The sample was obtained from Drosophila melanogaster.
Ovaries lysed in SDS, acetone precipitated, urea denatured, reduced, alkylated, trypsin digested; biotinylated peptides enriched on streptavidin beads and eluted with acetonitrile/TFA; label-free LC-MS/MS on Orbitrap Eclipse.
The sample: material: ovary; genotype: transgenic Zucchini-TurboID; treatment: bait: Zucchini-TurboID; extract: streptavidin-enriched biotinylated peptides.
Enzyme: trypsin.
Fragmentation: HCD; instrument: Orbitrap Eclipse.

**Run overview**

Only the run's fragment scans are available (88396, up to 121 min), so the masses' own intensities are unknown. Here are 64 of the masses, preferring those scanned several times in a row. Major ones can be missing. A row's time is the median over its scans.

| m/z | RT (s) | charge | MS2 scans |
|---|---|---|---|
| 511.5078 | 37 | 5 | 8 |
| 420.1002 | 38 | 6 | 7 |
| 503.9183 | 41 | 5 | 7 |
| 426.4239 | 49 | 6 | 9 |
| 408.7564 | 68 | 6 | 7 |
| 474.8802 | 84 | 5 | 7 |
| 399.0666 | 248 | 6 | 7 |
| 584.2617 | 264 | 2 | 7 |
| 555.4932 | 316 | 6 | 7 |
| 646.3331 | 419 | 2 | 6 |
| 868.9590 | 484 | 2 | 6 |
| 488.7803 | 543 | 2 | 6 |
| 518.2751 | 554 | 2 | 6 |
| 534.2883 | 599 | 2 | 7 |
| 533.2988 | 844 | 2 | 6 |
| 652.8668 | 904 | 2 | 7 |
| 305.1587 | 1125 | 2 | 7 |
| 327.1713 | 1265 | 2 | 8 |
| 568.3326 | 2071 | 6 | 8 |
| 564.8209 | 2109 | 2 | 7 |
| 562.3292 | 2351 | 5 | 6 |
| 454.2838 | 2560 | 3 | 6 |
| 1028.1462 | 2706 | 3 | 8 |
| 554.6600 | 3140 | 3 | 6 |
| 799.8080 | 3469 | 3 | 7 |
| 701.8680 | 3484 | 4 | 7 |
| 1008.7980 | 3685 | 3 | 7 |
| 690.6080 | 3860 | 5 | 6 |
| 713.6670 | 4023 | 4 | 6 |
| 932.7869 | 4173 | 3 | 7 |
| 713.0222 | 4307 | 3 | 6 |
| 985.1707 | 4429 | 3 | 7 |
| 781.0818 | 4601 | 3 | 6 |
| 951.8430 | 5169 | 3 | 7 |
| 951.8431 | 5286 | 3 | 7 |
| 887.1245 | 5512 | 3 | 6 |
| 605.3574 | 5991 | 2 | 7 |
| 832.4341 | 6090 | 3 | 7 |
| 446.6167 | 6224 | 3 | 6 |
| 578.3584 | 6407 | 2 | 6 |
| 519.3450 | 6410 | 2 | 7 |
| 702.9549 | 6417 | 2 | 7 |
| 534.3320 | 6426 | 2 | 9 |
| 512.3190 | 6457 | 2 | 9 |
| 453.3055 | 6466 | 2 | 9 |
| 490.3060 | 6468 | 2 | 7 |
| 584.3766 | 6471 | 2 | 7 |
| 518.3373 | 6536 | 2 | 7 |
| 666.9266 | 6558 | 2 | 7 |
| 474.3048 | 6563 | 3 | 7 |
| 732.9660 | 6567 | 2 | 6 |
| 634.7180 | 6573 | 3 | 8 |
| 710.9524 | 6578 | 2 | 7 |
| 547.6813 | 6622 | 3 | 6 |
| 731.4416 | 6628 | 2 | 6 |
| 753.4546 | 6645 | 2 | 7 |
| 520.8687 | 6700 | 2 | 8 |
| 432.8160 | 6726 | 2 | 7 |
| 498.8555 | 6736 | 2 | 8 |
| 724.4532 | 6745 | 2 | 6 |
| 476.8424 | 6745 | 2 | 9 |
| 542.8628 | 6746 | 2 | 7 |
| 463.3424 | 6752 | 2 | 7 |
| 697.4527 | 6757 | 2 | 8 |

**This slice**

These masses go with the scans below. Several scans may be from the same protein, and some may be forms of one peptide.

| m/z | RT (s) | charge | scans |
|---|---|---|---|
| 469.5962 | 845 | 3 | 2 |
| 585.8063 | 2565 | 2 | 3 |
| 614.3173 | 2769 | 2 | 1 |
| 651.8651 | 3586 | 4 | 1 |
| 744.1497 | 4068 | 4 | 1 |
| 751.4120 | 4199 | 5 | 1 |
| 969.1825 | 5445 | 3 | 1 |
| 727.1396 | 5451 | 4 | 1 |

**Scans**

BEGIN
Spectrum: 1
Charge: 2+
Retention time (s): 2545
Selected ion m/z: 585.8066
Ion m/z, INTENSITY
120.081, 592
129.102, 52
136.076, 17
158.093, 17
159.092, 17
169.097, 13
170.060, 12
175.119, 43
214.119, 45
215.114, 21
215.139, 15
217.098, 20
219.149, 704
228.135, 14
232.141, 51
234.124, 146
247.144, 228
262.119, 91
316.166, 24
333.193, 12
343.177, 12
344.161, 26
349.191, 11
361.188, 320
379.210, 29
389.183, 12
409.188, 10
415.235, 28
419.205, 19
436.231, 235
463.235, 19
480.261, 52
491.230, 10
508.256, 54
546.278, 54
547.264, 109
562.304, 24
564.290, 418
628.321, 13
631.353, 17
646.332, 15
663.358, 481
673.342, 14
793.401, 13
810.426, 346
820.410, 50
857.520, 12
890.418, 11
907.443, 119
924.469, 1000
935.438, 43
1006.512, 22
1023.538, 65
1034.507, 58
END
Proposed peptides: {"FVNFVQGFGR": "99%"}
Protein: RH08962p (RpS30, Q7JYY0)
Ions assigned: {"175.119": "y(1)", "232.141": "y(2)", "379.210": "y(3)", "436.231": "y(4)", "564.290": "y(5)", "663.358": "y(6)", "810.426": "y(7)", "924.469": "y(8)", "1023.538": "y(9)", "247.144": "b(2)", "361.188": "b(3)", "508.256": "b(4)", "158.093": "y(1)-NH3", "215.114": "y(2)-NH3", "419.205": "y(4)-NH3", "547.264": "y(5)-NH3", "646.332": "y(6)-NH3", "793.401": "y(7)-NH3", "907.443": "y(8)-NH3", "1006.512": "y(9)-NH3", "343.177": "b(3)-H2O", "344.161": "b(3)-NH3", "491.230": "b(4)-NH3", "219.149": "a(2)", "333.193": "a(3)", "480.261": "a(4)", "214.119": "internal VN", "228.135": "internal VQ", "234.124": "internal NF-CO", "262.119": "internal NF", "120.081": "immonium F"}

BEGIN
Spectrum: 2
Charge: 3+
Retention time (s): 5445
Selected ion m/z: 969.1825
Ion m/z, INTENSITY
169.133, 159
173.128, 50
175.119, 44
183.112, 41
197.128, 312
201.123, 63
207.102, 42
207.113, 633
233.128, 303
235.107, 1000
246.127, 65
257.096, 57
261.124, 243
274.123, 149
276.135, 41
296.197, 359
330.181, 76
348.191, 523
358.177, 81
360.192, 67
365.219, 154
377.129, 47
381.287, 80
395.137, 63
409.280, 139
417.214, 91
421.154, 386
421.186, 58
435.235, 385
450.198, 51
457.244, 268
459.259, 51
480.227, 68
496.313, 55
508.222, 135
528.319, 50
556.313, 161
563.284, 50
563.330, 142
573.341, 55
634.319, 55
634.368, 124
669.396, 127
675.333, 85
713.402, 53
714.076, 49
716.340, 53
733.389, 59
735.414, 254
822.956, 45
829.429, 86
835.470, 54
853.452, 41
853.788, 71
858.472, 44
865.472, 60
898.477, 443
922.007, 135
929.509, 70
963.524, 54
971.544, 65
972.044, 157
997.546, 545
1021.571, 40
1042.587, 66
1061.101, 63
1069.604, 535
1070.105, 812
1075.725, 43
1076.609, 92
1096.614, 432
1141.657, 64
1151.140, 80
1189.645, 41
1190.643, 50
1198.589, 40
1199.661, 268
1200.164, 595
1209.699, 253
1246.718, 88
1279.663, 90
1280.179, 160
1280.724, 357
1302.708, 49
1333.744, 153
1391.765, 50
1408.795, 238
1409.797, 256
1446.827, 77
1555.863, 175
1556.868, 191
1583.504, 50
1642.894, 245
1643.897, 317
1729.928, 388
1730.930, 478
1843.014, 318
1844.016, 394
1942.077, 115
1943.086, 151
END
Proposed peptides: {"SFIC[+57.0215]PYPVVLSSFQALVVYTAKPYR": "99%"}
Protein: Protein tudor (tud, P25823)
Ions assigned: {"175.119": "y(1)", "435.235": "y(3)", "563.330": "y(4)", "634.368": "y(5)", "735.414": "y(6)", "898.477": "y(7)", "997.546": "y(8)", "1096.614": "y(9)", "1209.699": "y(10)", "1280.724": "y(11)", "1408.795": "y(12)", "1555.863": "y(13)", "1642.894": "y(14)", "1729.928": "y(15)", "865.472": "y(15)^2", "1843.014": "y(16)", "922.007": "y(16)^2", "1942.077": "y(17)", "971.544": "y(17)^2", "1069.604": "y(19)^2", "1151.140": "y(20)^2", "1199.661": "y(21)^2", "853.452": "y(22)^3", "235.107": "b(2)", "348.191": "b(3)", "508.222": "b(4)", "1391.765": "y(12)-NH3", "330.181": "b(3)-H2O", "207.113": "a(2)", "480.227": "a(4)", "169.133": "internal PV-CO", "173.128": "internal LS-CO", "183.112": "internal LS-H2O", "197.128": "internal PV", "201.123": "internal LS", "233.128": "internal PY-CO", "246.127": "internal IC[+57.0215]-CO", "261.124": "internal PY", "274.123": "internal IC[+57.0215]", "276.135": "internal FQ", "296.197": "internal PVV", "358.177": "internal PYP", "360.192": "internal YPV", "409.280": "internal PVVL", "421.154": "internal C[+57.0215]PY", "450.198": "internal SSFQ", "457.244": "internal PYPV", "459.259": "internal YPVV", "496.313": "internal PVVLS", "556.313": "internal PYPVV", "669.396": "internal PYPVVL", "853.788": "y(22)^3 M+1", "1070.105": "y(19)^2 M+1", "1200.164": "y(21)^2 M+1", "1409.797": "y(12) M+1", "1556.868": "y(13) M+1", "1643.897": "y(14) M+1", "1730.930": "y(15) M+1", "1844.016": "y(16) M+1", "1943.086": "y(17) M+1"}

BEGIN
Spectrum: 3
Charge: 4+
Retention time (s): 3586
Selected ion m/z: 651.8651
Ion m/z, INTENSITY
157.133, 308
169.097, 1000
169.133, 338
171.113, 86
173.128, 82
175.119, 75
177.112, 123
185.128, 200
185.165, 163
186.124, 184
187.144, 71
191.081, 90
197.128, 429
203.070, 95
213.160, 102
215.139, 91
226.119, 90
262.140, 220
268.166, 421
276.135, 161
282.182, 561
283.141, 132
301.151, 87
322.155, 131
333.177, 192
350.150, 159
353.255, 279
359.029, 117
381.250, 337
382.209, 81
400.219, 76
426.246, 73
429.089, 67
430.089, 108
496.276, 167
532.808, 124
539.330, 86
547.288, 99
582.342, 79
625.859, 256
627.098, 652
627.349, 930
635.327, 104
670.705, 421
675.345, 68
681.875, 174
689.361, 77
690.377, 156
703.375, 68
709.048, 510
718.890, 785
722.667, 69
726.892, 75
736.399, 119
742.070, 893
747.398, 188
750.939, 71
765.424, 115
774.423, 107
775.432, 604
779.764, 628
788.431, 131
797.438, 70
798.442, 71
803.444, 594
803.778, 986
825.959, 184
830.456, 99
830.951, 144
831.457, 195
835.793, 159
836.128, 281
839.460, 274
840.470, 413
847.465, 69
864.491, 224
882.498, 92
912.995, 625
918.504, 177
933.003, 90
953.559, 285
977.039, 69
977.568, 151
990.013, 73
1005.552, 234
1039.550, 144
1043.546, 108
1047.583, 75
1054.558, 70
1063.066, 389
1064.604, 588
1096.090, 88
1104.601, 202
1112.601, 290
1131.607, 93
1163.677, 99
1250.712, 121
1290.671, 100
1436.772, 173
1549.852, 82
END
Proposed peptides: {"VPAIVDGKFQLGESVSIVRYLADK": "99%"}
Protein: Glutathione S transferase T1 (GstT1, Q7K0B6)
Ions assigned: {"262.140": "y(2)", "333.177": "y(3)", "765.424": "y(6)", "864.491": "y(7)", "977.568": "y(8)", "1064.604": "y(9)", "532.808": "y(9)^2", "1163.677": "y(10)", "582.342": "y(10)^2", "1250.712": "y(11)", "625.859": "y(11)^2", "690.377": "y(12)^2", "1436.772": "y(13)", "718.890": "y(13)^2", "1549.852": "y(14)", "775.432": "y(14)^2", "839.460": "y(15)^2", "912.995": "y(16)^2", "977.039": "y(17)^2", "1005.552": "y(18)^2", "670.705": "y(18)^3", "1063.066": "y(19)^2", "709.048": "y(19)^3", "1112.601": "y(20)^2", "742.070": "y(20)^3", "779.764": "y(21)^3", "803.444": "y(22)^3", "835.793": "y(23)^3", "627.098": "y(23)^4", "197.128": "b(2)", "268.166": "b(3)", "381.250": "b(4)", "847.465": "y(7)-NH3", "1047.583": "y(9)-NH3", "830.456": "y(15)-H2O^2", "830.951": "y(15)-NH3^2", "1054.558": "y(19)-NH3^2", "169.133": "a(2)", "353.255": "a(4)", "157.133": "internal AI-CO", "169.097": "internal PA", "171.113": "internal LG", "185.128": "internal AI", "185.165": "internal IV-CO", "186.124": "internal GK", "213.160": "internal IV", "276.135": "internal FQ", "282.182": "internal PAI", "301.151": "internal DGK", "400.219": "internal VDGK", "496.276": "internal PAIVD", "627.349": "y(23)^4 M+1", "803.778": "y(22)^3 M+1", "831.457": "y(15)-NH3^2 M+1", "836.128": "y(23)^3 M+1"}

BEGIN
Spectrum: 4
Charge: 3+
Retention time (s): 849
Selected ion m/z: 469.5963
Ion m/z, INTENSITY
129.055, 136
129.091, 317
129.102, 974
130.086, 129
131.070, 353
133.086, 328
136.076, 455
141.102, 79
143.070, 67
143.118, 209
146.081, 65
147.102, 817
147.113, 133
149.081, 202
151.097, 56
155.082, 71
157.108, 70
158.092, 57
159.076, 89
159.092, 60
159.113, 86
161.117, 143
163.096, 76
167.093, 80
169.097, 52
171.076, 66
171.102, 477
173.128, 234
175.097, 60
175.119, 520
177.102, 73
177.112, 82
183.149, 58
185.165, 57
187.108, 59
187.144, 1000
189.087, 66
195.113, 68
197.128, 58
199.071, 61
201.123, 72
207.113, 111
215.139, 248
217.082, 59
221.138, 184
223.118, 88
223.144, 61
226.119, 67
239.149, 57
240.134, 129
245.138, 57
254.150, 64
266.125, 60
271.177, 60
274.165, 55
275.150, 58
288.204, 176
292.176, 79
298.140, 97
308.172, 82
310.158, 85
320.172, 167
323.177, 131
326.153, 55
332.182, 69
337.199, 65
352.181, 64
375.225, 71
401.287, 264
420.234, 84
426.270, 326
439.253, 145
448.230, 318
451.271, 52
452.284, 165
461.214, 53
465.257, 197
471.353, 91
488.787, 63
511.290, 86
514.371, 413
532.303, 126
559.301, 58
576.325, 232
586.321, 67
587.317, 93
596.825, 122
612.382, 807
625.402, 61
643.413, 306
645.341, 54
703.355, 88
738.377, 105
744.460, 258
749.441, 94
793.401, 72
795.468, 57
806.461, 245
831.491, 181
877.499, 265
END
Proposed peptides: {"TLESVAGHPQIVR": "98%"}
Protein: UPAR/Ly6 domain-containing protein bero (bero, Q9VII1)
Ions assigned: {"175.119": "y(1)", "612.382": "y(5)", "749.441": "y(6)", "375.225": "y(6)^2", "806.461": "y(7)", "877.499": "y(8)", "439.253": "y(8)^2", "488.787": "y(9)^2", "532.303": "y(10)^2", "596.825": "y(11)^2", "215.139": "b(2)", "157.108": "y(1)-H2O", "158.092": "y(1)-NH3", "197.128": "b(2)-H2O", "187.144": "a(2)", "266.125": "internal AGH"}

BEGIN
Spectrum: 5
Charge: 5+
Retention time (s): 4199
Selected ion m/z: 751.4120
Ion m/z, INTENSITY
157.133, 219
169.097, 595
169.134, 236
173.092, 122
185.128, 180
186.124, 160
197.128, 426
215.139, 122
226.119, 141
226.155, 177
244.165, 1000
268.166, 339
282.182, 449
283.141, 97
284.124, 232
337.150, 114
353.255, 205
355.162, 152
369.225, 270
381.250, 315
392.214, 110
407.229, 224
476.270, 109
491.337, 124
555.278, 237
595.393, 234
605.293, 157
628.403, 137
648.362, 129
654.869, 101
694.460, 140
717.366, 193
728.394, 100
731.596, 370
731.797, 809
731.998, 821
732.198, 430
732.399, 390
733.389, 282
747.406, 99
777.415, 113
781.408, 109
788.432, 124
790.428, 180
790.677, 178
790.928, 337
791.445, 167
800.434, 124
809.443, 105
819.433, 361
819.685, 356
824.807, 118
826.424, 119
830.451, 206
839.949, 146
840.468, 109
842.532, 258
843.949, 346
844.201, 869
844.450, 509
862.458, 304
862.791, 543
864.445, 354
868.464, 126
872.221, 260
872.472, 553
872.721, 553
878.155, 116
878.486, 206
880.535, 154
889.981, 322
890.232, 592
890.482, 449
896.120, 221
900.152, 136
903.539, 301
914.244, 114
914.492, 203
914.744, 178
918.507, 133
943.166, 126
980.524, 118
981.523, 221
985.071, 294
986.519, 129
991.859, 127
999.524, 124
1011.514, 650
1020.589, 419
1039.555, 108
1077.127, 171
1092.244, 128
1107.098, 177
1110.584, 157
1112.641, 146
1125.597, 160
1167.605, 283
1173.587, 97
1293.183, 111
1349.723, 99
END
Relative to scan 3, the neutral mass is about 1148.59 Da heavier. Shared peaks include scan 3's b(2), b(3) and b(4). Moved by the same mass, divided by the ion's charge: that scan's y(9)^2 to 1107.098 (y(19)^2 here), y(13)^2 to 1293.183 (y(23)^2 here), y(14)^2 to 1349.723 (y(24)^2 here).
Proposed peptides: {"VPAIVDGKFQLGESVSIVRYLADKGVFSEQLYPK": "90%"}
Protein: Glutathione S transferase T1 (GstT1, Q7K0B6)
Ions assigned: {"244.165": "y(2)", "407.229": "y(3)", "777.415": "y(6)", "864.445": "y(7)", "1011.514": "y(8)", "1110.584": "y(9)", "1167.605": "y(10)", "1107.098": "y(19)^2", "800.434": "y(21)^3", "1293.183": "y(23)^2", "862.458": "y(23)^3", "1349.723": "y(24)^2", "900.152": "y(24)^3", "991.859": "y(26)^3", "731.596": "y(33)^5", "197.128": "b(2)", "268.166": "b(3)", "381.250": "b(4)", "226.155": "y(2)-H2O", "169.134": "a(2)", "353.255": "a(4)", "282.182": "internal PAI", "731.797": "y(33)^5 M+1", "731.998": "y(33)^5 M+2", "732.198": "y(33)^5 M+3", "862.791": "y(23)^3 M+1"}
Looks chimeric with: ARDFNIILDDVSLTELSFGK [z=3] - b(6) 717.366, y(7) 781.408, b(7) 830.451, y(9) 981.523, b(10) 1173.587

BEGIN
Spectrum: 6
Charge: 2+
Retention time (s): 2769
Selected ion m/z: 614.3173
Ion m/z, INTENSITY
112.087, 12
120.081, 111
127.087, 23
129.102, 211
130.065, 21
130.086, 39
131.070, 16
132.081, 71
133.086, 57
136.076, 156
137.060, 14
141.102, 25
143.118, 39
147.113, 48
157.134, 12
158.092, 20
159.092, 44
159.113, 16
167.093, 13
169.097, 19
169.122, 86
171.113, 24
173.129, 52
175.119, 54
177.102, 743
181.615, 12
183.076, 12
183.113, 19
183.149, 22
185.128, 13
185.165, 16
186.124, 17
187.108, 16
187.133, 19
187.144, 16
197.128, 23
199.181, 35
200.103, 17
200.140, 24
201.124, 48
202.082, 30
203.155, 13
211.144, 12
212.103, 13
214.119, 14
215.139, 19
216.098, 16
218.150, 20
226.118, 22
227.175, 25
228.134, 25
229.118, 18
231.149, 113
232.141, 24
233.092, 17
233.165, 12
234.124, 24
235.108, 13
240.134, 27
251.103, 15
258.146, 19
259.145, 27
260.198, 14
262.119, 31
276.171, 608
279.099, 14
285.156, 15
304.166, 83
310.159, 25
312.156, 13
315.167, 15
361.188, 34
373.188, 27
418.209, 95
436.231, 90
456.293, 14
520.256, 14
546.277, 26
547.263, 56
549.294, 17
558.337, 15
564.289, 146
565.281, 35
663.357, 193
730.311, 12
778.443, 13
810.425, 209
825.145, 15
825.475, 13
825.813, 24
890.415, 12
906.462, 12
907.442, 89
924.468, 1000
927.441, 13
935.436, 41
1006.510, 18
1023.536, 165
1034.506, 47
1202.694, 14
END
Compared with scan 1, this peptide measures about 57.02 Da heavier. Recurring here: that scan's y(1), y(2), y(4), y(5), y(6), y(7), y(8) and y(9). Moved by the same mass: that scan's b(2) to 304.166, b(3) to 418.209, b(4) to 565.281.
Proposed peptides: {"[+57.0215]-FVNFVQGFGR": "80%"}
Protein: RH08962p (RpS30, Q7JYY0), if the peptide is right
Ions assigned: {"175.119": "y(1)", "232.141": "y(2)", "436.231": "y(4)", "564.289": "y(5)", "663.357": "y(6)", "810.425": "y(7)", "924.468": "y(8)", "1023.536": "y(9)", "304.166": "b(2)", "418.209": "b(3)", "565.281": "b(4)", "158.092": "y(1)-NH3", "907.442": "y(8)-NH3", "1006.510": "y(9)-NH3", "547.263": "b(4)-H2O", "177.102": "a(1)", "276.171": "a(2)", "186.124": "internal VN-CO", "200.140": "internal VQ-CO", "214.119": "internal VN", "228.134": "internal VQ", "234.124": "internal NF-CO", "262.119": "internal NF", "285.156": "internal VQG", "361.188": "internal VNF", "112.087": "immonium R-NH3", "120.081": "immonium F"}

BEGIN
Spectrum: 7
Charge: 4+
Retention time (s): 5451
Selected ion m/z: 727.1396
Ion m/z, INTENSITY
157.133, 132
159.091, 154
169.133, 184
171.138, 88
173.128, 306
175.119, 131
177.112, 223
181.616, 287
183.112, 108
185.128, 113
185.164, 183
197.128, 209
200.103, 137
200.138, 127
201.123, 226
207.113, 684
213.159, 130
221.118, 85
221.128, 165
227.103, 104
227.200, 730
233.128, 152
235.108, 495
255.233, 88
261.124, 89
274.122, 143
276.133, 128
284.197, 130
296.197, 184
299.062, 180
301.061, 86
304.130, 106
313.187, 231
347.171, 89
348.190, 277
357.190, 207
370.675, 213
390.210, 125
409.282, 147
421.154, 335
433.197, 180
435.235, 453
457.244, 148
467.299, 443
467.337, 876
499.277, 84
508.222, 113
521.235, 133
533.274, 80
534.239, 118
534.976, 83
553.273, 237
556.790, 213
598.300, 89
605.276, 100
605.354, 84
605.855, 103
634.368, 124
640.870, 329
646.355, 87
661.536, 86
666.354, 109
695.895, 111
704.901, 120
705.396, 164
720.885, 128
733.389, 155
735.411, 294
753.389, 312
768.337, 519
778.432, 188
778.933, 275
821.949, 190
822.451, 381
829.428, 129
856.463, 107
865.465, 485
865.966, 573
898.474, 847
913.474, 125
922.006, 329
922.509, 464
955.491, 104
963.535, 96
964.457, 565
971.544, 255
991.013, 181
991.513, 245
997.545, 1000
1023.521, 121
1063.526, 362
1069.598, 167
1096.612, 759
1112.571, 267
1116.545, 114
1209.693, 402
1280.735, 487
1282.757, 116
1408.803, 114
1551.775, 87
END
The same neutral mass as scan 2, in a different charge state and at about the same time. Recurring here: that scan's y(9), y(10), y(11), y(12), y(15)^2, y(16)^2, y(17)^2 and y(19)^2.
Proposed peptides: {"SFIC[+57.0215]PYPVVLSSFQALVVYTAKPYR": "99%"}
Protein: Protein tudor (tud, P25823)
Ions assigned: {"175.119": "y(1)", "435.235": "y(3)", "634.368": "y(5)", "735.411": "y(6)", "898.474": "y(7)", "997.545": "y(8)", "499.277": "y(8)^2", "1096.612": "y(9)", "1209.693": "y(10)", "605.354": "y(10)^2", "1280.735": "y(11)", "640.870": "y(11)^2", "1408.803": "y(12)", "704.901": "y(12)^2", "778.432": "y(13)^2", "821.949": "y(14)^2", "865.465": "y(15)^2", "922.006": "y(16)^2", "971.544": "y(17)^2", "1069.598": "y(19)^2", "235.108": "b(2)", "348.190": "b(3)", "508.222": "b(4)", "605.276": "b(5)", "768.337": "b(6)", "964.457": "b(8)", "1063.526": "b(9)", "695.895": "y(12)-H2O^2", "856.463": "y(15)-H2O^2", "207.113": "a(2)", "157.133": "internal AL-CO", "169.133": "internal PV-CO", "173.128": "internal LS-CO", "183.112": "internal LS-H2O", "185.128": "internal AL", "185.164": "internal VL-CO", "197.128": "internal PV", "200.103": "internal QA", "200.138": "internal AK", "201.123": "internal LS", "213.159": "internal VL", "233.128": "internal PY-CO", "261.124": "internal PY", "274.122": "internal IC[+57.0215]", "276.133": "internal FQ", "284.197": "internal ALV", "296.197": "internal PVV", "313.187": "internal QAL", "347.171": "internal FQA", "409.282": "internal PVVL", "421.154": "internal C[+57.0215]PY", "457.244": "internal PYPV", "534.239": "internal IC[+57.0215]PY", "605.855": "y(10)^2 M+1", "705.396": "y(12)^2 M+1", "778.933": "y(13)^2 M+1", "865.966": "y(15)^2 M+1", "922.509": "y(16)^2 M+1"}

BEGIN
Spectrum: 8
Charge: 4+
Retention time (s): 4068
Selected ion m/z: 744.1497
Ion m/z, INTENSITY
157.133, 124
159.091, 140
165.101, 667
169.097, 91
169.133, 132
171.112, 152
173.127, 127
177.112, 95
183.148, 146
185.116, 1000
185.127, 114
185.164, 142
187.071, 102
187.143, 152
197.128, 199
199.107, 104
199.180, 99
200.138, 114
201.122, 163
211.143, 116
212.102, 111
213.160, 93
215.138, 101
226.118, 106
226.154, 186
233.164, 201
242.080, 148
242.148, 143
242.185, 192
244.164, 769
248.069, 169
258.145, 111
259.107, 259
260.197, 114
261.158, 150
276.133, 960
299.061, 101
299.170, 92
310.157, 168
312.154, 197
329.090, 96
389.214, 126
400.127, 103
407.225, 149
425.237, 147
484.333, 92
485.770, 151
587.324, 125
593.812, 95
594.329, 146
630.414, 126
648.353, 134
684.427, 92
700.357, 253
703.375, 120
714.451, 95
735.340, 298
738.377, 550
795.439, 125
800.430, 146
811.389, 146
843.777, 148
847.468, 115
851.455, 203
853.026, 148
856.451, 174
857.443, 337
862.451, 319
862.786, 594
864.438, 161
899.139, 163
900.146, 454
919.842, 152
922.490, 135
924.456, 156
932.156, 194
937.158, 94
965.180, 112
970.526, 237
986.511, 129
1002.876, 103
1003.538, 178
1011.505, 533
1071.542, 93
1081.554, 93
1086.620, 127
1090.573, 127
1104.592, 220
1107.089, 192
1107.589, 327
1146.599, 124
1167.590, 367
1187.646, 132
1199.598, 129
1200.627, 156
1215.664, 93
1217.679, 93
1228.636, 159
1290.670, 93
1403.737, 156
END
Against scan 5, this peptide measures about 779.45 Da lighter. Recurring here: that scan's y(3), y(7), y(8), y(10), y(19)^2, y(21)^3, y(23)^3 and y(24)^3.
Proposed peptides: {"FQLGESVSIVRYLADKGVFSEQLYPK": "90%"}
Protein: Glutathione S transferase T1 (GstT1, Q7K0B6)
Ions assigned: {"244.164": "y(2)", "407.225": "y(3)", "864.438": "y(7)", "1011.505": "y(8)", "1167.590": "y(10)", "648.353": "y(11)^2", "1107.089": "y(19)^2", "800.430": "y(21)^3", "862.451": "y(23)^3", "900.146": "y(24)^3", "276.133": "b(2)", "389.214": "b(3)", "856.451": "b(23)^3", "226.154": "y(2)-H2O", "259.107": "b(2)-NH3", "1090.573": "b(20)-NH3^2", "299.170": "internal QLG", "862.786": "y(23)^3 M+1", "1107.589": "y(19)^2 M+1"}

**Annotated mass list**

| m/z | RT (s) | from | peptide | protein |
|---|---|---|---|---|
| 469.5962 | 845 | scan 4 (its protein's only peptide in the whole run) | TLESVAGHPQIVR | bero (rests on one peptide) |
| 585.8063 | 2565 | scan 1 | FVNFVQGFGR | RpS30 |
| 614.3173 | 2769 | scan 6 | [+57.0215]-FVNFVQGFGR (uncertain) | RpS30, if the peptide is right |
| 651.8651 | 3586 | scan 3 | VPAIVDGKFQLGESVSIVRYLADK | GstT1 |
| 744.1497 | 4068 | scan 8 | FQLGESVSIVRYLADKGVFSEQLYPK | GstT1 |
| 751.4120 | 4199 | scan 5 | VPAIVDGKFQLGESVSIVRYLADKGVFSEQLYPK | GstT1 |
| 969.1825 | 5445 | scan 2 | SFIC[+57.0215]PYPVVLSSFQALVVYTAKPYR | tud |
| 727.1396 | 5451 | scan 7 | SFIC[+57.0215]PYPVVLSSFQALVVYTAKPYR | tud |

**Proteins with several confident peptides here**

- Scans 3, 5 and 8: 3 peptides of Glutathione S transferase T1 (GstT1, Q7K0B6). These scans cover residues 56-89 of its 228 residues.